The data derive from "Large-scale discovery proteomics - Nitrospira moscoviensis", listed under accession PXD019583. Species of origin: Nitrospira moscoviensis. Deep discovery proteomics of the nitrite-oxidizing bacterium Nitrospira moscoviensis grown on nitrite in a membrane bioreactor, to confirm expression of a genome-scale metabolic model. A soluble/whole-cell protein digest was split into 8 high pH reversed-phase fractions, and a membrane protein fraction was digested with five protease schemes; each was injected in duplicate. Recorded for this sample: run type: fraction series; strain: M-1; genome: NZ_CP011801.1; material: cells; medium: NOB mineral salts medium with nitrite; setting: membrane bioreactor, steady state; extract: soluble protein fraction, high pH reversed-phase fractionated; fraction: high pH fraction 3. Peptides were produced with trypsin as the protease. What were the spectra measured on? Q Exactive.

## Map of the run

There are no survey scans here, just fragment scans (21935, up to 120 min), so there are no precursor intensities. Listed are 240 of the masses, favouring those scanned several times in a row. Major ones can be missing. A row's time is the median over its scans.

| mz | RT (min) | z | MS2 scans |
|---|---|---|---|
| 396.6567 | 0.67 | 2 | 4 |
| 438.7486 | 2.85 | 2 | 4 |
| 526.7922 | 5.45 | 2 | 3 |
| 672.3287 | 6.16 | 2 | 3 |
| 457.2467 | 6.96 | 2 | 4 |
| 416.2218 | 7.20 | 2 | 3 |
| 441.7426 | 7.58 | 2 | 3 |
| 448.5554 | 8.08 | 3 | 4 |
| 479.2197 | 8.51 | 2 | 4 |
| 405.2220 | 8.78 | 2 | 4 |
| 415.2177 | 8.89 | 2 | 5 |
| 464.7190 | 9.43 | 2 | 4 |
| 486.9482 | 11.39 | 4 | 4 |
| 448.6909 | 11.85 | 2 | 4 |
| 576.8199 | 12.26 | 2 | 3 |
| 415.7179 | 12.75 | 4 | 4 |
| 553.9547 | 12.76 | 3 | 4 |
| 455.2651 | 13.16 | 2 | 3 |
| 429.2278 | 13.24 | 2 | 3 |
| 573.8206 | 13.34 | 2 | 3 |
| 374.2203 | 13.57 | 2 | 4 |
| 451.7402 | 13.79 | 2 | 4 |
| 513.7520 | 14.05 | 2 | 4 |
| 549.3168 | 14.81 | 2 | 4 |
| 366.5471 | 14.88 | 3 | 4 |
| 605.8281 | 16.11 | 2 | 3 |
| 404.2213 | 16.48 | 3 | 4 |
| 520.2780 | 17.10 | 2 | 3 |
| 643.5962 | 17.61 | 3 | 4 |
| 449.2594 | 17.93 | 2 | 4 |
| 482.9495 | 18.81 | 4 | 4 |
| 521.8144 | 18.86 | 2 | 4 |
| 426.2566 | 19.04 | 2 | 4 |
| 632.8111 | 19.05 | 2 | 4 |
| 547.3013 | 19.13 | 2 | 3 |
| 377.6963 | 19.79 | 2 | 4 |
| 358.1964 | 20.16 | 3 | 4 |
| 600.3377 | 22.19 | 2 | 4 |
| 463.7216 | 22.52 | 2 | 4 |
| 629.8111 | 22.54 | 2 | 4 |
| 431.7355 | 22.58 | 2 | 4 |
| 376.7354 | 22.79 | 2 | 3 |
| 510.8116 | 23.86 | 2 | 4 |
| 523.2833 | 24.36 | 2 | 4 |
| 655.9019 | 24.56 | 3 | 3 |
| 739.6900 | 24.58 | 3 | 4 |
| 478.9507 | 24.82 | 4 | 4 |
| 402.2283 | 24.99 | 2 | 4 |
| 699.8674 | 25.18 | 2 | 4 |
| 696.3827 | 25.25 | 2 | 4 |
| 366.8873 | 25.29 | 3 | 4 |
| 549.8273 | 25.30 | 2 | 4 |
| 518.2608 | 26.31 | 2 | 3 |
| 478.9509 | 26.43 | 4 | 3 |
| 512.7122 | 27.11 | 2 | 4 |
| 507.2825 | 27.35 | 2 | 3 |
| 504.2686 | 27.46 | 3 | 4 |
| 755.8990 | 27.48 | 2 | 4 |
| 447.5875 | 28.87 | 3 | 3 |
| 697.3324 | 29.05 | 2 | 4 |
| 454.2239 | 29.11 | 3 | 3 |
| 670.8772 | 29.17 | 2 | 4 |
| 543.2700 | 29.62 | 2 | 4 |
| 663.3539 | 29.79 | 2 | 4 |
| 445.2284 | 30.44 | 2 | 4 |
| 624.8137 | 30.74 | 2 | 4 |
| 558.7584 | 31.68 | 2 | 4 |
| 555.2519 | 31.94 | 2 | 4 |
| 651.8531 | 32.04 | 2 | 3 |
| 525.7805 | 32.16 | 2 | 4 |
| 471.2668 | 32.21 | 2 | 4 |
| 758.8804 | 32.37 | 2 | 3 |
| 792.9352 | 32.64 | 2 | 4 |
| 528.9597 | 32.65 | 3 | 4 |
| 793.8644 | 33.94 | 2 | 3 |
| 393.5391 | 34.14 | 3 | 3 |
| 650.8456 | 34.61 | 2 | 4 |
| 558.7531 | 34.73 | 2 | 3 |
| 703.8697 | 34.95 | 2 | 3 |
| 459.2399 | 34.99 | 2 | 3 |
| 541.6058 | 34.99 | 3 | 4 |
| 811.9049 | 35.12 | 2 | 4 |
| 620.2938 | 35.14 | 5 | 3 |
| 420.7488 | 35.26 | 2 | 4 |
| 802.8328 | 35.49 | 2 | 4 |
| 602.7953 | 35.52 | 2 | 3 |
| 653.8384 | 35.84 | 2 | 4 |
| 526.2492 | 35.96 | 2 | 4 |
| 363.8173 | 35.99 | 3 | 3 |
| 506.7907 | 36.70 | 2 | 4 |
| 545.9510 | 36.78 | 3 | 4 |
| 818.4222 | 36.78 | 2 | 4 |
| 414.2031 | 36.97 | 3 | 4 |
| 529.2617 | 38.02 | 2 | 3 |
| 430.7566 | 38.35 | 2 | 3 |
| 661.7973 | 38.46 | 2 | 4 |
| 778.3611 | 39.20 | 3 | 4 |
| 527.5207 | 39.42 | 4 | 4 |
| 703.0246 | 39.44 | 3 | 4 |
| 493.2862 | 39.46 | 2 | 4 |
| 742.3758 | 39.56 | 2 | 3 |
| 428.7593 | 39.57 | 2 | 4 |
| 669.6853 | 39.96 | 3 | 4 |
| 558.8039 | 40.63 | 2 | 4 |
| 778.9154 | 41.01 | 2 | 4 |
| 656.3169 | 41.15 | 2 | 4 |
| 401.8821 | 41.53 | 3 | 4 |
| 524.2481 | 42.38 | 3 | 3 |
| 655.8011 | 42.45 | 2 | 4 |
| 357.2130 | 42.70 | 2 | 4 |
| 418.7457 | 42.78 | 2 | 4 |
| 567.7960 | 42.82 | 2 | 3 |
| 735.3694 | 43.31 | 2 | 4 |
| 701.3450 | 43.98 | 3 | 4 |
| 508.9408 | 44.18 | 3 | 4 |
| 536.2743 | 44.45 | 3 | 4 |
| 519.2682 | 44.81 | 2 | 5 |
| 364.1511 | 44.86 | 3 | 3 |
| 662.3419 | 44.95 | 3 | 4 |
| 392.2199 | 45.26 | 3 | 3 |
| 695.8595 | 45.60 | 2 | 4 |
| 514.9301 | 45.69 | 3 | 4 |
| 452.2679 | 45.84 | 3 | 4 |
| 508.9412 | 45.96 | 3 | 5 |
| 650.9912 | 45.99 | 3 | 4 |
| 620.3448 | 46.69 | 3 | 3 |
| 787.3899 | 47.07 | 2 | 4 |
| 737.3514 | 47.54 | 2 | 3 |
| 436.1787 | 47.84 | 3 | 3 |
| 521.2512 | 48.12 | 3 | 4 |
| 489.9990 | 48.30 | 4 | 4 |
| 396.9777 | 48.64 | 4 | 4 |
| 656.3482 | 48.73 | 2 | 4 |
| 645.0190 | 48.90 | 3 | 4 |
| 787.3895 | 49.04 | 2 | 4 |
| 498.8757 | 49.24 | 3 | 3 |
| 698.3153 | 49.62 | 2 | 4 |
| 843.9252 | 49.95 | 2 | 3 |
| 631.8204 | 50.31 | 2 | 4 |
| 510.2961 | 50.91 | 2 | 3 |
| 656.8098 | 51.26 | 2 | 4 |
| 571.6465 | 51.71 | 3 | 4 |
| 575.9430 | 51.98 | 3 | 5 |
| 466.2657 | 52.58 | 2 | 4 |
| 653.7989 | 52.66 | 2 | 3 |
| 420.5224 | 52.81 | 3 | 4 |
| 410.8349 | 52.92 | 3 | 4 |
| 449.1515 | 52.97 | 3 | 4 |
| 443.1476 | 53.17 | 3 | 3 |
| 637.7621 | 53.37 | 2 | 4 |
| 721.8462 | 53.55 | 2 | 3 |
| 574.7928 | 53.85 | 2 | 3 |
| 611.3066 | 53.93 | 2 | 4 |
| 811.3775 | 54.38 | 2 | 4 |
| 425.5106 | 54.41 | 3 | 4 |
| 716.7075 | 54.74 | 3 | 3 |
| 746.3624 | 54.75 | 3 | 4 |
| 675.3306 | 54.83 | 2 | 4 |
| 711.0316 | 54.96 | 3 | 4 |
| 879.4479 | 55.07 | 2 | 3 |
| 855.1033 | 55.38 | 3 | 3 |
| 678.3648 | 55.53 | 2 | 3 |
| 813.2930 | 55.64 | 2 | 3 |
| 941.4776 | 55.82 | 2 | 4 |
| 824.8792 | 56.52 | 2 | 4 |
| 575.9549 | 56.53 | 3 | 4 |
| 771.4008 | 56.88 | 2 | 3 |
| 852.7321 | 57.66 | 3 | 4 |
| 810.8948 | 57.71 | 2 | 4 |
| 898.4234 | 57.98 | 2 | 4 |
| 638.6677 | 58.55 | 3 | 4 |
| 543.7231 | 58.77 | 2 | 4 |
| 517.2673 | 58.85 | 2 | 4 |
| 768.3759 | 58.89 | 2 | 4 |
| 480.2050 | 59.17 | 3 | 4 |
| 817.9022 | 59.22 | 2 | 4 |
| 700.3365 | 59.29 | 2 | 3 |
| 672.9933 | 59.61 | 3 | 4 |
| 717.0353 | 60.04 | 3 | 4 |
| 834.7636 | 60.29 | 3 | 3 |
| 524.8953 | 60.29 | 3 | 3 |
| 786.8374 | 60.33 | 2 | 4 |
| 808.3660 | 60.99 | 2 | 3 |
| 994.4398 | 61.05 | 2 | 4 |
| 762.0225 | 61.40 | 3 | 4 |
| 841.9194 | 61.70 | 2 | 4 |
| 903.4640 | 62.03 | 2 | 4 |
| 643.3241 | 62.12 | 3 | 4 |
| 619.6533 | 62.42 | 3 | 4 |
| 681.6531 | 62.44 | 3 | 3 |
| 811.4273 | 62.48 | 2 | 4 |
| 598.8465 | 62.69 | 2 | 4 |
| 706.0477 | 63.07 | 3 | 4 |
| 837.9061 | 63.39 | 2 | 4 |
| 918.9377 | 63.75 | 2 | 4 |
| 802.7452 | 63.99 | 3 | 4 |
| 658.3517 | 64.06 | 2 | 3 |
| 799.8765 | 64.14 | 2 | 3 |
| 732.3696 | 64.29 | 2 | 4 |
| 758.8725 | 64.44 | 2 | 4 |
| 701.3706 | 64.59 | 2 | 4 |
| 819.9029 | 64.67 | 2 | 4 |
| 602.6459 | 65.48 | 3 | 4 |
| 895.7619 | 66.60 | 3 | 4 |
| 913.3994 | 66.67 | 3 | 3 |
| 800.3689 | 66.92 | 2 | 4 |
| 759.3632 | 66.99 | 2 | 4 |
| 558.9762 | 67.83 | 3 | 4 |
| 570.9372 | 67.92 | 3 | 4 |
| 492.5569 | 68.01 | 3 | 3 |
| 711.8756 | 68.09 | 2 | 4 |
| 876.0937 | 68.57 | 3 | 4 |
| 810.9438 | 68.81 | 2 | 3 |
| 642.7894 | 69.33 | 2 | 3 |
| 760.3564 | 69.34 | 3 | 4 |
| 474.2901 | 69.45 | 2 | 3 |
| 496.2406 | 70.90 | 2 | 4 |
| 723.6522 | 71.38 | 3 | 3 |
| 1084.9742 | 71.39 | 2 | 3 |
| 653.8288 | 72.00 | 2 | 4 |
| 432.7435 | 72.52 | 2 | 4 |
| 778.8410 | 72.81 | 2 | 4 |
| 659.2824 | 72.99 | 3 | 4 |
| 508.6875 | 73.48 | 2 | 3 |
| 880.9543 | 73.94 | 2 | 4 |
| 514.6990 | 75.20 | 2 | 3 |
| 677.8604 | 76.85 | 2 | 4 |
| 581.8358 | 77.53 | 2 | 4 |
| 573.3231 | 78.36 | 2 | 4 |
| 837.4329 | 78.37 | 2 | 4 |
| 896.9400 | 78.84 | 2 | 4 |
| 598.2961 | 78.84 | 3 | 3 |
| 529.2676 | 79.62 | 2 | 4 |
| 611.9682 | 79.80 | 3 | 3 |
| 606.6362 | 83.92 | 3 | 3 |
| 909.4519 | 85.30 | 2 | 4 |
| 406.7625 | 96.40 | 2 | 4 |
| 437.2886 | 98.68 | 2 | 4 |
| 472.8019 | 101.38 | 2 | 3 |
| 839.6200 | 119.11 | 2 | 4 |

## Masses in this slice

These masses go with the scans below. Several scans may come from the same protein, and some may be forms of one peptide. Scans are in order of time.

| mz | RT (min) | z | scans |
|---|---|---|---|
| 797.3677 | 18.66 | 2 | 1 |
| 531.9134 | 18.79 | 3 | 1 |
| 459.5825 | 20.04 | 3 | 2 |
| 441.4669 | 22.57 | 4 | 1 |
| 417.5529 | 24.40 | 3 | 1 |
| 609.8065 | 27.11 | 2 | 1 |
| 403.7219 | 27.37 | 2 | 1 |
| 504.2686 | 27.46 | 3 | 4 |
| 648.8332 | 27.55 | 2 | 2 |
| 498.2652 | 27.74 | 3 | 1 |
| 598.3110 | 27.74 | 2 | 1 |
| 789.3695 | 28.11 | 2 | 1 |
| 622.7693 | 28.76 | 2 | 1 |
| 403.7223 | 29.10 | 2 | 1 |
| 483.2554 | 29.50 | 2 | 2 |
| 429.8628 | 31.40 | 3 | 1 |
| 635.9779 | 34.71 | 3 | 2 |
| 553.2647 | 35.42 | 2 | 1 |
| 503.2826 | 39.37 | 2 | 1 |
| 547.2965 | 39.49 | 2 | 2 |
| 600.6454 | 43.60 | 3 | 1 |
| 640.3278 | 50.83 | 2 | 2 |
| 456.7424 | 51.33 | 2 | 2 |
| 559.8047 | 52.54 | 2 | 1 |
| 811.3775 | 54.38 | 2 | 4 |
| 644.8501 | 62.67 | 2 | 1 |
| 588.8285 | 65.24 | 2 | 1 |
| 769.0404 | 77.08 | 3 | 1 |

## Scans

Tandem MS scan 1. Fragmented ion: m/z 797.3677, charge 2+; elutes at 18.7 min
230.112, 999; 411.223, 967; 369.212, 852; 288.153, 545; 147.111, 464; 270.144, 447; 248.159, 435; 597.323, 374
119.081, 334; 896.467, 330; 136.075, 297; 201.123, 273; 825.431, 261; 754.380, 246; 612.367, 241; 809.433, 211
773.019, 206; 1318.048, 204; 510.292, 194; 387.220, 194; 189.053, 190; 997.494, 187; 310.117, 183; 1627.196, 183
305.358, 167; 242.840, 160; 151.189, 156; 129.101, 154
Best hit: TQYGM[Oxidation]TAAGGQDHLK
Posterior probability: 0.90
From: Serine-glyoxylate transaminase (sgaA, A0A0K2GGS4)
Identified fragments: 147.11 y1, 754.38 y7, 825.43 y8, 896.47 y9, 997.49 y10, 230.11 b2, 129.10 y1-H2O, 136.08 immonium Y

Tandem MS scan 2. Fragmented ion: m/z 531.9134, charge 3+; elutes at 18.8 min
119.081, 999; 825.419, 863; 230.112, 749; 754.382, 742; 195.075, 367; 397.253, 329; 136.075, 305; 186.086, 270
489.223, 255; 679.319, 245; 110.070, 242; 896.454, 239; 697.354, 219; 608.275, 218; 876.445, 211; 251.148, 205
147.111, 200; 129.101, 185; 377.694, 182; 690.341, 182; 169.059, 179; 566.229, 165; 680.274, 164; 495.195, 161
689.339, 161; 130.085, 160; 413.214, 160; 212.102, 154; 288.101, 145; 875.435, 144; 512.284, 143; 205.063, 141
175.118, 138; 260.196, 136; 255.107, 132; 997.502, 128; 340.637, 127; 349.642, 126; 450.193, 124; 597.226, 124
The same neutral mass as scan 1, in a different charge state and at about the same time. Recurring here: that scan's b2, y1, y7, y8, y9 and y10.
Best hit: TQYGM[Oxidation]TAAGGQDHLK
Posterior probability: 0.99
From: Serine-glyoxylate transaminase (sgaA, A0A0K2GGS4)
Identified fragments: 147.11 y1, 260.20 y2, 397.25 y3, 512.28 y4, 697.35 y6, 754.38 y7, 377.69 y7++, 825.42 y8, 413.21 y8++, 896.45 y9, 997.50 y10, 230.11 b2, 450.19 b4, 597.23 b5, 129.10 y1-H2O, 130.09 y1-NH3, 212.10 b2-H2O, 680.27 b6-H2O, 186.09 int(GQ), 205.06 int(GM[Oxidation]), 251.15 int(HL), 110.07 immonium H, 136.08 immonium Y

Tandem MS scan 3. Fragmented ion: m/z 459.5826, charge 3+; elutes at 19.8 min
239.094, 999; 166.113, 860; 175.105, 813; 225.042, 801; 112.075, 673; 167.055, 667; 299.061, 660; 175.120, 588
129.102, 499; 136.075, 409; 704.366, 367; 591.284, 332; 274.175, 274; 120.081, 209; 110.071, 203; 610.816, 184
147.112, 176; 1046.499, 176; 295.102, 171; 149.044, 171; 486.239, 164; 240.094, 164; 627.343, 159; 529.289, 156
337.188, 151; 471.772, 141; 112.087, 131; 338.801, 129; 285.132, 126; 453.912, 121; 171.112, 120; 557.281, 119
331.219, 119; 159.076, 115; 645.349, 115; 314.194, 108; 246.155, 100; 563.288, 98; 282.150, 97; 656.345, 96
Best hit: YRDGVLVAGDRR
Posterior probability: 0.99
From: Putative Proteasome, beta subunit (NITMOv2_0803, A0A0K2G8F0)
Identified fragments: 175.12 y1, 331.22 y2, 166.11 y2++, 337.19 y6++, 471.77 y9++, 529.29 y10++, 591.28 b5, 704.37 b6, 314.19 y2-NH3, 486.24 y4-NH3, 557.28 y5-NH3, 656.35 y6-NH3, 563.29 a5, 453.91 precursor-NH3+++, 112.09 immonium R-NH3, 136.08 immonium Y

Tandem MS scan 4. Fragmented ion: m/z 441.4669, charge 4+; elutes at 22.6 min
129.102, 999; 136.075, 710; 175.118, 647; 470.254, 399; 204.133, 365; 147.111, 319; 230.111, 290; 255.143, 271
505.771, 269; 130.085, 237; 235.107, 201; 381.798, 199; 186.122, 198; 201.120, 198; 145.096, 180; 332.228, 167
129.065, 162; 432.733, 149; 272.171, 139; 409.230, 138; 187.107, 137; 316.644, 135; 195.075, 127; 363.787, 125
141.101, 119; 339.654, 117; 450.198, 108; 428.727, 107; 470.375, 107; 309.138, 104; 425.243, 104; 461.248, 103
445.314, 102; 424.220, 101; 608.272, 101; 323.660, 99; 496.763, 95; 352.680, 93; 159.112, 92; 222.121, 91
Against scan 2, the neutral mass is about 169.12 Da heavier. Shared peaks include that scan's b2, b4 and y1.
Best hit: TQYGMTAAGGQDHLKGK
Posterior probability: 0.99
From: Serine-glyoxylate transaminase (sgaA, A0A0K2GGS4)
Identified fragments: 147.11 y1, 204.13 y2, 332.23 y3, 445.31 y4, 470.25 y9++, 505.77 y10++, 230.11 b2, 450.20 b4, 129.10 y1-H2O, 130.09 y1-NH3, 186.12 y2-H2O, 187.11 y2-NH3, 432.73 y8-H2O++, 461.25 y9-H2O++, 496.76 y10-H2O++, 129.07 int(AG), 136.08 immonium Y

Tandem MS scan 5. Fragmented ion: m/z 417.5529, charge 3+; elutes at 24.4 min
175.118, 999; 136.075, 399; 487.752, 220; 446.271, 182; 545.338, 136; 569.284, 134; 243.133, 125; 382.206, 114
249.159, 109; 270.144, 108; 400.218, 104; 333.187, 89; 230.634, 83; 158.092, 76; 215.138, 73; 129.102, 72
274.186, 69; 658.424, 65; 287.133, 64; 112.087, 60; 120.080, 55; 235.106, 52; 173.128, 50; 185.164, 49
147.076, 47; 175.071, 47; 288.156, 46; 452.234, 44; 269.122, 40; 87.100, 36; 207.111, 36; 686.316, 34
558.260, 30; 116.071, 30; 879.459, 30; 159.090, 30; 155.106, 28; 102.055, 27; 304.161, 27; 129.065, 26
Best hit: LYASLQDRER
Posterior probability: 0.99
From: Glycine--tRNA ligase beta subunit (glyS, A0A0K2GG37)
Identified fragments: 175.12 y1, 304.16 y2, 230.63 y3++, 452.23 y7++, 487.75 y8++, 569.28 y9++, 158.09 y1-NH3, 287.13 y2-NH3, 558.26 y4-NH3, 686.32 y5-NH3, 249.16 a2, 207.11 int(YA-CO), 235.11 int(YA), 400.22 int(ASLQ), 102.06 immonium E, 112.09 immonium R-NH3, 136.08 immonium Y
Likely also present: SSLVLGTR, 2+, precursor 416.75. Ions: 175.07 b2, 288.16 b3, 333.19 y3, 446.27 y4, 545.34 y5, 658.42 y6

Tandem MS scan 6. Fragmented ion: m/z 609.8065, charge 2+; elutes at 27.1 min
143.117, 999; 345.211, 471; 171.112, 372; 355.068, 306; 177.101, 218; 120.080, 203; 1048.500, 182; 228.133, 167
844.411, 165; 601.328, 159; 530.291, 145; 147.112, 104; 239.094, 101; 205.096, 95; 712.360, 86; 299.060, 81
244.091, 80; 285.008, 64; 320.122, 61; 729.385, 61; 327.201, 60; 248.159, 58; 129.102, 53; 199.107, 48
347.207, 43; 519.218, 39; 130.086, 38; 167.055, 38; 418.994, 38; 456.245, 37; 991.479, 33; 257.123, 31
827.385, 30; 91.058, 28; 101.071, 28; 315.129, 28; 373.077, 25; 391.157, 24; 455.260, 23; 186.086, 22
Best hit: AVGFDQAGQPTK
Posterior probability: 0.99
From: Glycine--tRNA ligase beta subunit (glyS, A0A0K2GG37)
Identified fragments: 147.11 y1, 248.16 y2, 345.21 y3, 530.29 y5, 601.33 y6, 729.39 y7, 844.41 y8, 991.48 y9, 1048.50 y10, 171.11 b2, 228.13 b3, 129.10 y1-H2O, 130.09 y1-NH3, 327.20 y3-H2O, 455.26 y4-H2O, 456.25 y4-NH3, 712.36 y7-NH3, 827.39 y8-NH3, 143.12 a2, 177.10 int(GF-CO), 186.09 int(GQ), 199.11 int(PT), 205.10 int(GF), 244.09 int(DQ), 257.12 int(QAG), 315.13 int(DQA), 320.12 int(GFD), 391.16 int(FDQ), 101.07 immonium Q, 120.08 immonium F

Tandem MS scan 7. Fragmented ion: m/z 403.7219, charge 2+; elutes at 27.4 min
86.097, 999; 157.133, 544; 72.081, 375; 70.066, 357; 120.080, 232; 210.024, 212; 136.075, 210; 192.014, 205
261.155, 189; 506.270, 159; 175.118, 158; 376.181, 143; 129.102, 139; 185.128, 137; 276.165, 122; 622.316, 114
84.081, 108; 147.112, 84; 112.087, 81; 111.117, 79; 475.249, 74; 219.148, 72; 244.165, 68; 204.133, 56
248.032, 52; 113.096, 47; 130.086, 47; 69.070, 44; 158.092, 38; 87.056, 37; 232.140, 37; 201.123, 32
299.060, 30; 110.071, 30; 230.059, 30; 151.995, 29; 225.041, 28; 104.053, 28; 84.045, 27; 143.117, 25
Best hit: ALFVN[Deamidated]GGK
Posterior probability: 0.99
From: Serine-glyoxylate transaminase (sgaA, A0A0K2GGS4)
Identified fragments: 147.11 y1, 204.13 y2, 261.16 y3, 376.18 y4, 475.25 y5, 622.32 y6, 185.13 b2, 129.10 y1-H2O, 130.09 y1-NH3, 157.13 a2, 72.08 immonium V, 84.08 immonium K-NH3, 86.10 immonium L/I, 120.08 immonium F

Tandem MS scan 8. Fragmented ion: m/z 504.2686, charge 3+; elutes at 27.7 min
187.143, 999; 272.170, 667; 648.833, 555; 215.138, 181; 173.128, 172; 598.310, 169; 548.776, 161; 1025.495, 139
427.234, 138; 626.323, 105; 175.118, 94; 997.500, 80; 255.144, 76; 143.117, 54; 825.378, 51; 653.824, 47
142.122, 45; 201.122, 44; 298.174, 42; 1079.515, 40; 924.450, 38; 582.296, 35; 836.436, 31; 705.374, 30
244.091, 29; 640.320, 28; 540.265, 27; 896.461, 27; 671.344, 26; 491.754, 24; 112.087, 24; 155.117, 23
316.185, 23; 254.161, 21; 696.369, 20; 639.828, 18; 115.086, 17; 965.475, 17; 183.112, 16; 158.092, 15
Best hit: TLTVNEARPQEPR
Posterior probability: 0.99
From: Putative RNA-binding protein RbpA (rbpA, A0A0K2GGK5)
Identified fragments: 175.12 y1, 272.17 y2, 626.32 y5, 427.23 y7++, 491.75 y8++, 548.78 y9++, 598.31 y10++, 648.83 y11++, 705.37 y12++, 215.14 b2, 316.19 b3, 158.09 y1-NH3, 254.16 y2-H2O, 255.14 y2-NH3, 836.44 y7-NH3, 965.48 y8-NH3, 1079.52 y9-NH3, 540.27 y9-NH3++, 639.83 y11-H2O++, 696.37 y12-H2O++, 298.17 b3-H2O, 640.32 b6-H2O, 187.14 a2, 173.13 int(TV-CO), 183.11 int(TV-H2O), 201.12 int(TV), 244.09 int(NE), 112.09 immonium R-NH3

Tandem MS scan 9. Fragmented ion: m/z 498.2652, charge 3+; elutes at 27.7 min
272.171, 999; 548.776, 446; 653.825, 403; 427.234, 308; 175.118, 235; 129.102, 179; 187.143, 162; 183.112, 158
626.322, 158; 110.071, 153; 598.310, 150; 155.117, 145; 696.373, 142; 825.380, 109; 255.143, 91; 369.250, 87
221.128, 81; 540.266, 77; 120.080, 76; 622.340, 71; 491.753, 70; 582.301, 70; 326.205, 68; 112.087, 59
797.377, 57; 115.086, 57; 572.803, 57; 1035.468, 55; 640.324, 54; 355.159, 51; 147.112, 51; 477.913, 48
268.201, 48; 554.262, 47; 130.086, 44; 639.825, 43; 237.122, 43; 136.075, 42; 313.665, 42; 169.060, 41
Against scan 8, this peptide measures about 18.01 Da lighter. Recurring here: that scan's y1, y2, y5, y7++, y8++, y9++ and y10++. Moved by the same mass, divided by the ion's charge: scan 8's y11++ to 639.83, y12++ to 696.37.
Best hit: TLT[Dehydrated]VNEARPQEPR
Posterior probability: 0.90
From: Putative RNA-binding protein RbpA (rbpA, A0A0K2GGK5)
Identified fragments: 175.12 y1, 272.17 y2, 626.32 y5, 313.67 y5++, 427.23 y7++, 491.75 y8++, 548.78 y9++, 598.31 y10++, 639.83 y11++, 696.37 y12++, 640.32 b6, 255.14 y2-NH3, 540.27 y9-NH3++, 187.14 a2, 155.12 int(T[Dehydrated]V-CO), 183.11 int(T[Dehydrated]V), 355.16 int(PQE), 112.09 immonium R-NH3

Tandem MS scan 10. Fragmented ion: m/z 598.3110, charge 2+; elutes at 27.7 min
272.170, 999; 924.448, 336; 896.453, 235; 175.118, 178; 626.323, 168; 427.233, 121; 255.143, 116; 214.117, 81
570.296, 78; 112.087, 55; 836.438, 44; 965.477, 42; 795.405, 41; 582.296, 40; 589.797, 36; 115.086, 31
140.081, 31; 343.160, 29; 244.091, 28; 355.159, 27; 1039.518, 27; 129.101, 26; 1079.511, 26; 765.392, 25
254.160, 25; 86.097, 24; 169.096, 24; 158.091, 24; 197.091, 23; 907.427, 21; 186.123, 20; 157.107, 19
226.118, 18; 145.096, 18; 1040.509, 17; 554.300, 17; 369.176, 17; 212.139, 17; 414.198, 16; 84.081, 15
Compared with scan 8, this peptide measures about 315.18 Da lighter. The peaks in common include scan 8's y1, y2, y5 and y7++.
Best hit: VNEARPQEPR
Posterior probability: 0.99
From: Putative RNA-binding protein RbpA (rbpA, A0A0K2GGK5)
Identified fragments: 175.12 y1, 272.17 y2, 626.32 y5, 427.23 y7++, 214.12 b2, 343.16 b3, 414.20 b4, 570.30 b5, 795.41 b7, 924.45 b8, 157.11 y1-H2O, 158.09 y1-NH3, 254.16 y2-H2O, 255.14 y2-NH3, 765.39 y6-NH3, 836.44 y7-NH3, 965.48 y8-NH3, 1079.51 y9-NH3, 197.09 b2-NH3, 907.43 b8-NH3, 186.12 a2, 896.45 a8, 589.80 precursor-NH3++, 226.12 int(PQ), 244.09 int(NE), 355.16 int(PQE), 112.09 immonium R-NH3

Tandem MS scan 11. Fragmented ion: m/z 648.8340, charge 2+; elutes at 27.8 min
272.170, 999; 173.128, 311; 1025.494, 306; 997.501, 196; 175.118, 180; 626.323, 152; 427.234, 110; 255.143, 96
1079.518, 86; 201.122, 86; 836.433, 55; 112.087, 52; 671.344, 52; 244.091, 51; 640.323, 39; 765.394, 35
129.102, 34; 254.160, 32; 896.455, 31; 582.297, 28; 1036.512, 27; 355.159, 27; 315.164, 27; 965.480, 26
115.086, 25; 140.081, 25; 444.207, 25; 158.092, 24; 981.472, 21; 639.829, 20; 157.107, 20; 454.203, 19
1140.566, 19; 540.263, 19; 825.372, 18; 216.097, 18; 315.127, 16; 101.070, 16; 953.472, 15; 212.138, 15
Against scan 10, the neutral mass is about 101.05 Da heavier. The peaks in common include that scan's y1, y2, y5 and y7++. Shifted by that mass: that scan's b2 to 315.16 (b3 here), b3 to 444.21 (b4 here), b5 to 671.34 (b6 here), b7 to 896.46 (b8 here), b8 to 1025.49 (b9 here).
Best hit: TVNEARPQEPR
Posterior probability: 0.99
From: Putative RNA-binding protein RbpA (rbpA, A0A0K2GGK5)
Identified fragments: 175.12 y1, 272.17 y2, 626.32 y5, 427.23 y7++, 201.12 b2, 315.16 b3, 444.21 b4, 671.34 b6, 896.46 b8, 1025.49 b9, 157.11 y1-H2O, 158.09 y1-NH3, 254.16 y2-H2O, 255.14 y2-NH3, 765.39 y6-NH3, 836.43 y7-NH3, 965.48 y8-NH3, 1079.52 y9-NH3, 540.26 y9-NH3++, 173.13 a2, 997.50 a9, 639.83 precursor-H2O++, 640.32 precursor-NH3++, 216.10 int(NE-CO), 244.09 int(NE), 315.13 int(NEA), 355.16 int(PQE), 101.07 immonium Q, 112.09 immonium R-NH3

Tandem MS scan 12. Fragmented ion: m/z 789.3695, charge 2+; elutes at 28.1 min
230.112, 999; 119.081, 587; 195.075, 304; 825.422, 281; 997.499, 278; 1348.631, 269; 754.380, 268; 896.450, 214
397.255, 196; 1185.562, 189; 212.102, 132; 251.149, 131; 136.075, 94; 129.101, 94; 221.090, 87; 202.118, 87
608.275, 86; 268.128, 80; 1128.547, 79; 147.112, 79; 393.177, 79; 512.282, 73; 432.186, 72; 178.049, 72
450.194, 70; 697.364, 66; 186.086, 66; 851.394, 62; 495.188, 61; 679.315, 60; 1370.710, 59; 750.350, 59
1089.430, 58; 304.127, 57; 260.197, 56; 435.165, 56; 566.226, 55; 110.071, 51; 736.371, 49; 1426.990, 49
Against scan 2, this peptide measures about 15.99 Da lighter. Recurring here: scan 2's y2, y3, y4, y6, y7, y8, y9 and y10.
Best hit: TQYGMTAAGGQDHLK
Posterior probability: 0.99
From: Serine-glyoxylate transaminase (sgaA, A0A0K2GGS4)
Identified fragments: 147.11 y1, 260.20 y2, 397.26 y3, 512.28 y4, 697.36 y6, 754.38 y7, 825.42 y8, 896.45 y9, 997.50 y10, 1128.55 y11, 1185.56 y12, 1348.63 y13, 230.11 b2, 393.18 b3, 450.19 b4, 129.10 y1-H2O, 736.37 y7-H2O, 212.10 b2-H2O, 432.19 b4-H2O, 202.12 a2, 186.09 int(GQ), 221.09 int(YG), 251.15 int(HL), 110.07 immonium H, 136.08 immonium Y

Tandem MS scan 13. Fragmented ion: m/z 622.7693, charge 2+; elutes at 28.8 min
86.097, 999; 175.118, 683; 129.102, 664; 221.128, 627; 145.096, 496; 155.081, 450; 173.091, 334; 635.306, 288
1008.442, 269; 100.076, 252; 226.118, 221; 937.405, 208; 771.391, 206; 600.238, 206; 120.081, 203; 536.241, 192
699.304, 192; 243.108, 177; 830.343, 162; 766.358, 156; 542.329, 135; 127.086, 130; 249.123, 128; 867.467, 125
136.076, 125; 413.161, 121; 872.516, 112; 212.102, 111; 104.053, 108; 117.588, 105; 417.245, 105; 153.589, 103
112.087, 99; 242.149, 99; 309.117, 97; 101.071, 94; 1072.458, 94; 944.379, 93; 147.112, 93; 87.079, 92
Best hit: ATAGNMVM[Oxidation]YDR
Posterior probability: 0.99
From: Putative Proteasome, beta subunit (NITMOv2_0803, A0A0K2G8F0)
Identified fragments: 175.12 y1, 600.24 y4, 699.30 y5, 830.34 y6, 944.38 y7, 1072.46 y9, 173.09 b2, 536.24 y4-CH4SO, 635.31 y5-CH4SO, 1008.44 y9-CH4SO, 155.08 b2-H2O, 226.12 b3-H2O, 937.41 b9-H2O, 145.10 a2, 243.11 int(AGN), 104.05 immonium M, 112.09 immonium R-NH3, 136.08 immonium Y

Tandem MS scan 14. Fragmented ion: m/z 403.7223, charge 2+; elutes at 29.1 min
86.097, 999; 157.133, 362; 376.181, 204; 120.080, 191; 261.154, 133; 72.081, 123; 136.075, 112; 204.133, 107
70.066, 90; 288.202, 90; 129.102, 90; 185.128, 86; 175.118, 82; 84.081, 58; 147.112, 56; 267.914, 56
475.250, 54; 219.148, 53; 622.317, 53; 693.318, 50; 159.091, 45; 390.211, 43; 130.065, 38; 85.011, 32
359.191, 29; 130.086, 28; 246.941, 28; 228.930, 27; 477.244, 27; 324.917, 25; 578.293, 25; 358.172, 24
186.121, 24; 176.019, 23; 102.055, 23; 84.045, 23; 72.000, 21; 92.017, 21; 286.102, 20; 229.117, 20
The same precursor as scan 7, but 2 min later. Shared peaks include scan 7's b2, y1, y2, y3, y4, y5 and y6.
Best hit: ALFVN[Deamidated]GGK
Posterior probability: 0.99
From: Serine-glyoxylate transaminase (sgaA, A0A0K2GGS4)
Identified fragments: 147.11 y1, 204.13 y2, 261.15 y3, 376.18 y4, 475.25 y5, 622.32 y6, 185.13 b2, 129.10 y1-H2O, 130.09 y1-NH3, 186.12 y2-H2O, 358.17 y4-H2O, 157.13 a2, 72.08 immonium V, 84.08 immonium K-NH3, 86.10 immonium L/I, 120.08 immonium F

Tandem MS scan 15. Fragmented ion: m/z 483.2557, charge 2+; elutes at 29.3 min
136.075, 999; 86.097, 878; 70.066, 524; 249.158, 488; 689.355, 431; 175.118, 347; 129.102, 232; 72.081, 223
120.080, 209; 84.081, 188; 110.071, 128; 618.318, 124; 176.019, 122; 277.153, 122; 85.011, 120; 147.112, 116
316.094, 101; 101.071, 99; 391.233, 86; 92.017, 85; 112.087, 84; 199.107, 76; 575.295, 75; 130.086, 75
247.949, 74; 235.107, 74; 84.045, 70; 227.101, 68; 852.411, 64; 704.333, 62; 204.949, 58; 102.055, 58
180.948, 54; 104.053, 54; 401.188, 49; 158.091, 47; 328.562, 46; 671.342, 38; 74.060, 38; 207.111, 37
Best hit: LYASLQDR
Posterior probability: 0.98
From: Glycine--tRNA ligase beta subunit (glyS, A0A0K2GG37)
Identified fragments: 175.12 y1, 618.32 y5, 689.36 y6, 852.41 y7, 277.15 b2, 158.09 y1-NH3, 671.34 y6-H2O, 249.16 a2, 207.11 int(YA-CO), 235.11 int(YA), 84.05 immonium Q-NH3, 86.10 immonium L/I, 101.07 immonium Q, 112.09 immonium R-NH3, 136.08 immonium Y

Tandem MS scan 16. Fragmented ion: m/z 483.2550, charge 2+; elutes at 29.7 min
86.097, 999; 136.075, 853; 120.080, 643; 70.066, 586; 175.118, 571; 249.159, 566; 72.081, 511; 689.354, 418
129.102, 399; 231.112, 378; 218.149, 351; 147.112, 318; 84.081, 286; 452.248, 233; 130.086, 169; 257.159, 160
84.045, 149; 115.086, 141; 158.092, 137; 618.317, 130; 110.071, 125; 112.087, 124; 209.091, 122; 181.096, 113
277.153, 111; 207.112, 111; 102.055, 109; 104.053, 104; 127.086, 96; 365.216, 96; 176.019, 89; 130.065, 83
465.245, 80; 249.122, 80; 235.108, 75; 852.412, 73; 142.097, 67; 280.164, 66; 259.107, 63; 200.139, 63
The same precursor as scan 15 and at about the same time. Shared peaks include that scan's b2, y1, y5, y6 and y7.
Best hit: LYASLQDR
Posterior probability: 0.99
From: Glycine--tRNA ligase beta subunit (glyS, A0A0K2GG37)
Identified fragments: 175.12 y1, 618.32 y5, 689.35 y6, 852.41 y7, 277.15 b2, 158.09 y1-NH3, 249.16 a2, 84.05 immonium Q-NH3, 86.10 immonium L/I, 112.09 immonium R-NH3, 136.08 immonium Y

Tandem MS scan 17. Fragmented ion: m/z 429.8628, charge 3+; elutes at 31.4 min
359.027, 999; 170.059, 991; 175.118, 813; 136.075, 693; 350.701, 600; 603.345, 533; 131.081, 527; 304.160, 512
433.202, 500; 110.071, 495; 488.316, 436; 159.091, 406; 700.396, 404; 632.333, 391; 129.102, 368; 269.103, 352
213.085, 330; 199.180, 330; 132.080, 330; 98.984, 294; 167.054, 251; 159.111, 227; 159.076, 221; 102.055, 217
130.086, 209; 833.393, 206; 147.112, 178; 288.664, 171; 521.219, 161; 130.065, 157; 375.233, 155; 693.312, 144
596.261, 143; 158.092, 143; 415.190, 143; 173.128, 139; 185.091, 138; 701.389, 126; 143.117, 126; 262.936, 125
Best hit: WMHTEGIEER
Posterior probability: 0.90
From: Light-independent protochlorophyllide reductase subunit B-like C-terminal domain-containing protein (NITMOv2_3652, A0A0K2GGS8)
Identified fragments: 175.12 y1, 304.16 y2, 433.20 y3, 833.39 y7, 158.09 y1-NH3, 415.19 y3-H2O, 102.06 immonium E, 110.07 immonium H, 159.09 immonium W
Likely also present: SAPDLSLR, 2+, precursor 429.74. Ions: 159.08 b2, 375.23 y3, 488.32 y4, 603.35 y5, 700.40 y6

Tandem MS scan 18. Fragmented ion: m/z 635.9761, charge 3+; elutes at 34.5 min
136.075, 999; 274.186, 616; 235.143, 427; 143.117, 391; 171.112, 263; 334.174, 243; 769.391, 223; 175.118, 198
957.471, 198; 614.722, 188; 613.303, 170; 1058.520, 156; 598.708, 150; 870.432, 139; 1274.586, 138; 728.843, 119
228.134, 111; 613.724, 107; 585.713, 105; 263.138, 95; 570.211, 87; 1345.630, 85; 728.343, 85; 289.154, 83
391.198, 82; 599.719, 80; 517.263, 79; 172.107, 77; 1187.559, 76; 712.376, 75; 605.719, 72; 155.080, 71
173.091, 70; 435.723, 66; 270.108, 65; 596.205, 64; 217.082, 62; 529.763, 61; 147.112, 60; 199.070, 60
Best hit: AVYVQASETSTGVSHDVR
Posterior probability: 0.99
From: Serine-glyoxylate transaminase (sgaA, A0A0K2GGS4)
Identified fragments: 175.12 y1, 274.19 y2, 613.30 y5, 712.38 y6, 769.39 y7, 870.43 y8, 435.72 y8++, 957.47 y9, 1058.52 y10, 529.76 y10++, 1187.56 y11, 1274.59 y12, 1345.63 y13, 171.11 b2, 334.17 b3, 728.34 y14-H2O++, 143.12 a2, 199.07 int(SE-H2O), 217.08 int(SE), 228.13 int(VQ), 235.14 int(VY-CO), 263.14 int(VY), 391.20 int(YVQ), 136.08 immonium Y, 728.84 y14-H2O++ iso1

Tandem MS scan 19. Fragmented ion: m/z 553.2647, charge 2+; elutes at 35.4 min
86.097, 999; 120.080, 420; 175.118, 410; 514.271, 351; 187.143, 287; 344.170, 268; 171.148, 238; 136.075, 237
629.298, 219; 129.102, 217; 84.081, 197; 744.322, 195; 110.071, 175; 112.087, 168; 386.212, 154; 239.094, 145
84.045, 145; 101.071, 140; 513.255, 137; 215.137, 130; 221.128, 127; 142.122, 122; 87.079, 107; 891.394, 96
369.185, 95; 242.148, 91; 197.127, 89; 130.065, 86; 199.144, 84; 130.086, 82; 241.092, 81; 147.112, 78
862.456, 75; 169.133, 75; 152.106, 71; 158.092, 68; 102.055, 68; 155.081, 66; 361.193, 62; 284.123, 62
Best hit: LTFDDGAPNR
Posterior probability: 0.99
From: Nitroreductase (NITMOv2_0027, A0A0K2G684)
Identified fragments: 175.12 y1, 386.21 y3, 514.27 y5, 629.30 y6, 744.32 y7, 891.39 y8, 215.14 b2, 158.09 y1-NH3, 369.19 y3-NH3, 197.13 b2-H2O, 187.14 a2, 86.10 immonium L/I, 112.09 immonium R-NH3, 120.08 immonium F

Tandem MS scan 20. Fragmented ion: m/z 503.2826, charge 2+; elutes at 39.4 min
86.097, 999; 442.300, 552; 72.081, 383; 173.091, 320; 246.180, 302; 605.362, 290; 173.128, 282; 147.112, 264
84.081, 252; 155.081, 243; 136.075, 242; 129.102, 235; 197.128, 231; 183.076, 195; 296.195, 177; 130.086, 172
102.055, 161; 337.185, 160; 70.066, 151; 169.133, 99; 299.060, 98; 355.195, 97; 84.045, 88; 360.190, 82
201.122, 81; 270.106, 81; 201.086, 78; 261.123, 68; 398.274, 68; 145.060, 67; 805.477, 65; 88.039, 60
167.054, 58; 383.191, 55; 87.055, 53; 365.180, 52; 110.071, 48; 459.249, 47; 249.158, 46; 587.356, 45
Best hit: EASLYPVVK
Posterior probability: 0.99
From: Putative Proteasome, beta subunit (NITMOv2_0803, A0A0K2G8F0)
Identified fragments: 147.11 y1, 246.18 y2, 442.30 y4, 605.36 y5, 805.48 y7, 201.09 b2, 129.10 y1-H2O, 130.09 y1-NH3, 183.08 b2-H2O, 270.11 b3-H2O, 383.19 b4-H2O, 102.06 a1, 173.09 a2, 169.13 int(PV-CO), 173.13 int(SL-CO), 197.13 int(PV), 201.12 int(SL), 261.12 int(YP), 296.20 int(PVV), 360.19 int(YPV), 70.07 immonium P, 72.08 immonium V, 84.05 immonium E-H2O, 84.08 immonium K-NH3, 86.10 immonium L/I, 136.08 immonium Y

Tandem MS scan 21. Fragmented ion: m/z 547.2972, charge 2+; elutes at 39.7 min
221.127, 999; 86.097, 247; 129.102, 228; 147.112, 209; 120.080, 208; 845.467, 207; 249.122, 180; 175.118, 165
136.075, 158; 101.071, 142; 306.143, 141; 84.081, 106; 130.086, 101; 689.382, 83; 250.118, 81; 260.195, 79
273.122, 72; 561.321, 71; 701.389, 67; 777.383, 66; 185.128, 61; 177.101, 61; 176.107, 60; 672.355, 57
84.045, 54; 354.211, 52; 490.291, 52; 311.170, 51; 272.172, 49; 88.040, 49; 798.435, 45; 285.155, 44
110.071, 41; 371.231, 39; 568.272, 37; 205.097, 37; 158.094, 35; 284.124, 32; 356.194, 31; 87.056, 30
Best hit: TFGVQATEIK
Posterior probability: 0.99
From: Serine-glyoxylate transaminase (sgaA, A0A0K2GGS4)
Identified fragments: 147.11 y1, 260.20 y2, 561.32 y5, 689.38 y6, 845.47 y8, 249.12 b2, 306.14 b3, 129.10 y1-H2O, 130.09 y1-NH3, 371.23 y3-H2O, 672.36 y6-NH3, 221.13 a2, 177.10 int(FG-CO), 205.10 int(FG), 285.16 int(GVQ), 356.19 int(GVQA), 84.05 immonium E-H2O, 84.08 immonium K-NH3, 86.10 immonium L/I, 101.07 immonium Q, 120.08 immonium F

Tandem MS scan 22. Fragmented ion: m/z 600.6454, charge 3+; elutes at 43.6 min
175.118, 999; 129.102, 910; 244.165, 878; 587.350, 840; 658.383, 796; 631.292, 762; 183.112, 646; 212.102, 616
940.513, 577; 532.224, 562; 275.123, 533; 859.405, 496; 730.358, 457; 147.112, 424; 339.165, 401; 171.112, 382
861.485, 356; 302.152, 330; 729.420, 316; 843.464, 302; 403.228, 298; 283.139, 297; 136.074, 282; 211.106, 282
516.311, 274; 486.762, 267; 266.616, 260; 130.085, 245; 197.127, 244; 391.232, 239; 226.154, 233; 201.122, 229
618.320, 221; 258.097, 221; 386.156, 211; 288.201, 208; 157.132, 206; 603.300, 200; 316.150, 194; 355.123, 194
Best hit: HHEQVVEPNAAAILDR via the M+1 peak
Posterior probability: 0.99
From: asparagine synthase (glutamine-hydrolyzing) (NITMOv2_3394, A0A0K2GFQ5)
Identified fragments: 175.12 y1, 403.23 y3, 516.31 y4, 587.35 y5, 658.38 y6, 729.42 y7, 843.46 y8, 940.51 y9, 275.12 b2, 532.22 b4, 266.62 b4++, 631.29 b5, 316.15 b5++, 730.36 b6, 859.41 b7, 386.16 b3-H2O, 603.30 a5, 212.10 int(PN), 283.14 int(PNA)

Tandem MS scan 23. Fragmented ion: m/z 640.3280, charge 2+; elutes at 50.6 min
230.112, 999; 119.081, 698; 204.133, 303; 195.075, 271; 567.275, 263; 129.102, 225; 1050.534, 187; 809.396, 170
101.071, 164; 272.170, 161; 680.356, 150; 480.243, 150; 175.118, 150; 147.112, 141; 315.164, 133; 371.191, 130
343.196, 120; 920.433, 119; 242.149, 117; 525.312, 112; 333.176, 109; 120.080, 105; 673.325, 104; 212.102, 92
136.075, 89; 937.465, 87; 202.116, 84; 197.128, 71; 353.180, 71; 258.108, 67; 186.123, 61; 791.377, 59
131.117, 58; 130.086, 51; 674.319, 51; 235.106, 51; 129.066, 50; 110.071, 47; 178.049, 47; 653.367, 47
Best hit: TQLQELSFEGK
Posterior probability: 0.99
From: Putative Proteasome, beta subunit (NITMOv2_0803, A0A0K2G8F0)
Identified fragments: 147.11 y1, 204.13 y2, 333.18 y3, 480.24 y4, 567.28 y5, 680.36 y6, 809.40 y7, 937.47 y8, 1050.53 y9, 230.11 b2, 343.20 b3, 129.10 y1-H2O, 130.09 y1-NH3, 186.12 y2-H2O, 315.16 y3-H2O, 920.43 y8-NH3, 212.10 b2-H2O, 202.12 a2, 235.11 int(SF), 242.15 int(QL), 258.11 int(QE), 353.18 int(LQE-H2O), 371.19 int(LQE), 101.07 immonium Q, 120.08 immonium F

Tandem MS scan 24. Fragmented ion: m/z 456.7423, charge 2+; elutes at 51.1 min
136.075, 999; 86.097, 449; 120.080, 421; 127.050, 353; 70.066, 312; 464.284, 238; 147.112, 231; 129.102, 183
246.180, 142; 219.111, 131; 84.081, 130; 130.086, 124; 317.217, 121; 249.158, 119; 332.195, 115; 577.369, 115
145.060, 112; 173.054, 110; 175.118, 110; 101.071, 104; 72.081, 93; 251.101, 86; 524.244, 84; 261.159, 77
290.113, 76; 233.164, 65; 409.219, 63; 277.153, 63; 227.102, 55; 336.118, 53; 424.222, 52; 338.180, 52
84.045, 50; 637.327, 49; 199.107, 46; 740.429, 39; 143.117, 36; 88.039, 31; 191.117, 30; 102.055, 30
Best hit: GDYLFAVK
Posterior probability: 0.99
From: Glycine--tRNA ligase beta subunit (glyS, A0A0K2GG37)
Identified fragments: 147.11 y1, 246.18 y2, 317.22 y3, 464.28 y4, 577.37 y5, 740.43 y6, 173.05 b2, 336.12 b3, 129.10 y1-H2O, 130.09 y1-NH3, 145.06 a2, 191.12 int(FA-CO), 219.11 int(FA), 233.16 int(LF-CO), 249.16 int(YL-CO), 261.16 int(LF), 277.15 int(YL), 332.20 int(LFA), 424.22 int(YLF), 72.08 immonium V, 84.08 immonium K-NH3, 86.10 immonium L/I, 88.04 immonium D, 120.08 immonium F, 136.08 immonium Y

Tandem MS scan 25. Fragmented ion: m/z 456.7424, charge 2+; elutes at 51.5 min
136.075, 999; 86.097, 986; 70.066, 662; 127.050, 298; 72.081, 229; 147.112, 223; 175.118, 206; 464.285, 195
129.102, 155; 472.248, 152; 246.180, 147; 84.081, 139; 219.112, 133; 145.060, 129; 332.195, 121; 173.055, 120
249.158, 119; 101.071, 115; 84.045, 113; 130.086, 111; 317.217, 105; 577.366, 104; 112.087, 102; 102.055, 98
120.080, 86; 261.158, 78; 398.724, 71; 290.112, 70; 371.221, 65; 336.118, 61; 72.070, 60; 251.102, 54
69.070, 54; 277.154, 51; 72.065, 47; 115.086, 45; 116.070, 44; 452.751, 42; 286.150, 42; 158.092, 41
Same precursor as scan 24 and at about the same time. Recurring here: that scan's b2, b3, y1, y2, y3, y4 and y5.
Best hit: GDYLFAVK
Posterior probability: 0.99
From: Glycine--tRNA ligase beta subunit (glyS, A0A0K2GG37)
Identified fragments: 147.11 y1, 246.18 y2, 317.22 y3, 464.29 y4, 577.37 y5, 173.06 b2, 336.12 b3, 129.10 y1-H2O, 130.09 y1-NH3, 145.06 a2, 219.11 int(FA), 249.16 int(YL-CO), 261.16 int(LF), 277.15 int(YL), 332.20 int(LFA), 72.08 immonium V, 84.08 immonium K-NH3, 86.10 immonium L/I, 120.08 immonium F, 136.08 immonium Y

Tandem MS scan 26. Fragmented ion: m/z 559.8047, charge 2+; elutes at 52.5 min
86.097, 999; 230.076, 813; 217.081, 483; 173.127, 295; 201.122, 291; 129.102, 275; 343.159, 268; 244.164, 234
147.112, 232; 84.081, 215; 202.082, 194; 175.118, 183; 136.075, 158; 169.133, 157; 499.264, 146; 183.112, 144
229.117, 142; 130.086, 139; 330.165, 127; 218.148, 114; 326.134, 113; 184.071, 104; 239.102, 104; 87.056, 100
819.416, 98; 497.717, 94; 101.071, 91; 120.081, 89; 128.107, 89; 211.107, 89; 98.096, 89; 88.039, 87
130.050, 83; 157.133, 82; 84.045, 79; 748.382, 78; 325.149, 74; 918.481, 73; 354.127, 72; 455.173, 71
Best hit: VTVALMEEVK
Posterior probability: 0.90
From: Light-independent protochlorophyllide reductase subunit B-like C-terminal domain-containing protein (NITMOv2_3652, A0A0K2GGS8)
Identified fragments: 147.11 y1, 748.38 y6, 819.42 y7, 918.48 y8, 201.12 b2, 129.10 y1-H2O, 130.09 y1-NH3, 183.11 b2-H2O, 173.13 a2, 84.05 immonium E-H2O, 84.08 immonium K-NH3, 86.10 immonium L/I

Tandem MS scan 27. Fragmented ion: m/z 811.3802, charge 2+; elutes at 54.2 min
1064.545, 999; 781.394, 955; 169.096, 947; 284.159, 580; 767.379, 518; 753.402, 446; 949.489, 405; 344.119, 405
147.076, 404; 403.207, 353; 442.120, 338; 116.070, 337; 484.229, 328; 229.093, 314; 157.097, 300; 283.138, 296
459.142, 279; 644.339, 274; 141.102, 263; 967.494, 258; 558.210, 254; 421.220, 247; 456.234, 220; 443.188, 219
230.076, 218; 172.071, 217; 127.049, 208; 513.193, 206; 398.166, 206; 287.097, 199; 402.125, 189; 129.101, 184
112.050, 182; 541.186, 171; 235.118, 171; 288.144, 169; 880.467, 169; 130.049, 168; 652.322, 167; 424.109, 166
Best hit: VGGNDDPSIFQAHPAP
Posterior probability: 0.99
From: Cu-NIR (NITMOv2_0086, A0A0K2G7F6)
Identified fragments: 116.07 y1, 284.16 y3, 421.22 y4, 767.38 y7, 880.47 y8, 967.49 y9, 1064.55 y10, 157.10 b2, 443.19 b5, 558.21 b6, 169.10 y2-H2O, 403.21 y4-H2O, 949.49 y9-H2O, 541.19 b6-NH3, 129.10 a2, 229.09 int(GGN), 287.10 int(GND), 344.12 int(GGND), 402.13 int(GNDD), 484.23 int(FQAH), 644.34 int(PSIFQA)

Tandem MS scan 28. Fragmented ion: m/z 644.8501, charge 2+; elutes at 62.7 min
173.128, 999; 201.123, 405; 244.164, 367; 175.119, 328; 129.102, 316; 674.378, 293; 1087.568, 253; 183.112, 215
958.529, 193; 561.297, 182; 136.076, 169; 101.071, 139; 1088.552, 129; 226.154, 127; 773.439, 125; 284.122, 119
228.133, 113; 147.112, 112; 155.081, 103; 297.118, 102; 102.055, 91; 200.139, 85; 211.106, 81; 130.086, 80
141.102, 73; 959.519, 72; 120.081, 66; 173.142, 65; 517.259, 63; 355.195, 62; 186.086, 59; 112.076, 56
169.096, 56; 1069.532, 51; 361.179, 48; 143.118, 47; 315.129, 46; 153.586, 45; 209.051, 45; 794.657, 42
Best hit: TVEGQVLSLADR via the M+1 peak
Posterior probability: 0.99
From: Glycine--tRNA ligase beta subunit (glyS, A0A0K2GG37)
Identified fragments: 175.12 y1, 361.18 y3, 561.30 y5, 674.38 y6, 773.44 y7, 958.53 y9, 1087.57 y10, 201.12 b2, 183.11 b2-H2O, 173.13 a2, 186.09 int(GQ), 200.14 int(QV-CO), 228.13 int(QV), 297.12 int(EGQ-H2O), 315.13 int(EGQ), 101.07 immonium Q, 102.06 immonium E

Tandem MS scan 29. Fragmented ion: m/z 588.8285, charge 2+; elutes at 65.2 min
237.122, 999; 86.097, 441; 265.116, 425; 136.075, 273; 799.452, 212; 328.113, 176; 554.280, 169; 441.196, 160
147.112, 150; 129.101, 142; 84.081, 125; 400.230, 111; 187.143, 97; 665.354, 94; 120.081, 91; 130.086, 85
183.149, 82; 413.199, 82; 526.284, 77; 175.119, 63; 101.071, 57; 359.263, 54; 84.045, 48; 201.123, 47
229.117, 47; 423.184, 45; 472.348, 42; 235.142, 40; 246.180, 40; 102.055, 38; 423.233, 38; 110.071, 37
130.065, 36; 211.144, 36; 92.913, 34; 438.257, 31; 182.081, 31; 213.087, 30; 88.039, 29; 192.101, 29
Best hit: TYLPDDILVK
Posterior probability: 0.99
From: asparagine synthase (glutamine-hydrolyzing) (NITMOv2_3394, A0A0K2GFQ5)
Identified fragments: 147.11 y1, 246.18 y2, 359.26 y3, 472.35 y4, 799.45 y7, 400.23 y7++, 265.12 b2, 129.10 y1-H2O, 130.09 y1-NH3, 237.12 a2, 183.15 int(LP-CO), 201.12 int(DI-CO), 211.14 int(LP), 213.09 int(PD), 229.12 int(DI), 328.11 int(PDD), 441.20 int(LPDD), 554.28 int(PDDIL), 84.08 immonium K-NH3, 86.10 immonium L/I, 88.04 immonium D, 136.08 immonium Y

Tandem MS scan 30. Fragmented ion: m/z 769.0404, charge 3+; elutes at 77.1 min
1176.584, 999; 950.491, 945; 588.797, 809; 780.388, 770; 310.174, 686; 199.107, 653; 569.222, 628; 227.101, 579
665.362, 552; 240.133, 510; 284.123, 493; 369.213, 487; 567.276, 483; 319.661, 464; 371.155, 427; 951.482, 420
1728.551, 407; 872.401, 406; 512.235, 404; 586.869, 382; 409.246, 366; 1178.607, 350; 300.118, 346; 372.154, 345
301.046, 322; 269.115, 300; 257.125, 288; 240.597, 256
Best hit: ESPSDALTAVSAPEGIDGQAVYK
Posterior probability: 0.90
From: Serine-glyoxylate transaminase (sgaA, A0A0K2GGS4)
Identified fragments: 310.17 y2, 409.25 y3, 665.36 y6, 780.39 y7, 950.49 y9, 1176.58 y11, 588.80 y11++, 872.40 b9, 569.22 b6-H2O, 199.11 int(PE-CO), 227.10 int(PE), 257.13 int(GQA), 284.12 int(PEG), 300.12 int(PSD), 371.16 int(PSDA), 372.15 int(DGQA), 512.24 int(PEGID)

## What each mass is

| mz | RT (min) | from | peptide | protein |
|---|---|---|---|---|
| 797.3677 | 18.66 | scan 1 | TQYGM[Oxidation]TAAGGQDHLK | sgaA |
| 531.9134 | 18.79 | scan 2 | TQYGM[Oxidation]TAAGGQDHLK | sgaA |
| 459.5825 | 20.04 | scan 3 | YRDGVLVAGDRR | Putative Proteasome, beta subunit (A0A0K2G8F0) |
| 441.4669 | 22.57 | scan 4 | TQYGMTAAGGQDHLKGK | sgaA |
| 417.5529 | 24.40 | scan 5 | LYASLQDRER | glyS |
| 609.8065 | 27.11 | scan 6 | AVGFDQAGQPTK | glyS |
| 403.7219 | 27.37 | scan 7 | ALFVN[Deamidated]GGK | sgaA |
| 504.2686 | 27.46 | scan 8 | TLTVNEARPQEPR | rbpA |
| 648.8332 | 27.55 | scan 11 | TVNEARPQEPR | rbpA |
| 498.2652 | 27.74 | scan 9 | TLT[Dehydrated]VNEARPQEPR | rbpA |
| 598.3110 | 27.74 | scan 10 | VNEARPQEPR | rbpA |
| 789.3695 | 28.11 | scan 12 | TQYGMTAAGGQDHLK | sgaA |
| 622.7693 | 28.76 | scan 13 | ATAGNMVM[Oxidation]YDR | Putative Proteasome, beta subunit (A0A0K2G8F0) |
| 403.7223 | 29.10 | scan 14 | ALFVN[Deamidated]GGK | sgaA |
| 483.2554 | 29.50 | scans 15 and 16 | LYASLQDR | glyS |
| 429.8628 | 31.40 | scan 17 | WMHTEGIEER | Light-independent protochlorophyllide reductase subunit B-like C-terminal domain-containing protein (A0A0K2GGS8) |
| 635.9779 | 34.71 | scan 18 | AVYVQASETSTGVSHDVR | sgaA |
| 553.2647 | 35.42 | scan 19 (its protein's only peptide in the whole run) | LTFDDGAPNR | Nitroreductase (A0A0K2G684) (rests on one peptide) |
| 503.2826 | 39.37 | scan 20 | EASLYPVVK | Putative Proteasome, beta subunit (A0A0K2G8F0) |
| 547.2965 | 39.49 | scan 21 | TFGVQATEIK | sgaA |
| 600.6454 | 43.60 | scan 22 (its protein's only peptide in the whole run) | HHEQVVEPNAAAILDR via the M+1 peak | asparagine synthase (glutamine-hydrolyzing) (A0A0K2GFQ5) (rests on one peptide) |
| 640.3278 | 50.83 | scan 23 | TQLQELSFEGK | Putative Proteasome, beta subunit (A0A0K2G8F0) |
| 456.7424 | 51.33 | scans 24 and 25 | GDYLFAVK | glyS |
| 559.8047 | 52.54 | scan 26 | VTVALMEEVK | Light-independent protochlorophyllide reductase subunit B-like C-terminal domain-containing protein (A0A0K2GGS8) |
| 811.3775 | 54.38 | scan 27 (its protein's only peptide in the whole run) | VGGNDDPSIFQAHPAP | Cu-NIR (A0A0K2G7F6) (rests on one peptide) |
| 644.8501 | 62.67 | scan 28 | TVEGQVLSLADR via the M+1 peak | glyS |
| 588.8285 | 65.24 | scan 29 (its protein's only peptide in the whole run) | TYLPDDILVK | asparagine synthase (glutamine-hydrolyzing) (A0A0K2GFQ5) (rests on one peptide) |
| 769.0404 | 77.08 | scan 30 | ESPSDALTAVSAPEGIDGQAVYK | sgaA |

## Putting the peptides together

- Scans 1, 2, 4, 7, 12, 14, 18, 21 and 30: 6 peptides of Serine-glyoxylate transaminase (sgaA, A0A0K2GGS4). These scans cover residues 80-87, 98-107, 131-148, 289-311 and 315-331 of its 380 residues.
- Scans 3, 13, 20 and 23: 4 peptides of Putative Proteasome, beta subunit (NITMOv2_0803, A0A0K2G8F0). These scans cover residues 41-63, 102-112 and 222-230 of its 257 residues.
- Scans 5, 6, 15, 16, 24, 25 and 28: 5 peptides of Glycine--tRNA ligase beta subunit (glyS, A0A0K2GG37). These scans cover residues 108-119, 143-150, 481-492 and 658-667 of its 736 residues.
- Scans 8, 9, 10 and 11: 3 peptides of Putative RNA-binding protein RbpA (rbpA, A0A0K2GGK5). These scans cover residues 73-85 of its 99 residues.
- Scans 17 and 26: 2 peptides of Light-independent protochlorophyllide reductase subunit B-like C-terminal domain-containing protein (NITMOv2_3652, A0A0K2GGS8). These scans cover residues 9-18 and 144-153 of its 164 residues.
- Scans 22 and 29: 2 peptides of asparagine synthase (glutamine-hydrolyzing) (NITMOv2_3394, A0A0K2GFQ5). These scans cover residues 312-327 and 486-495 of its 628 residues.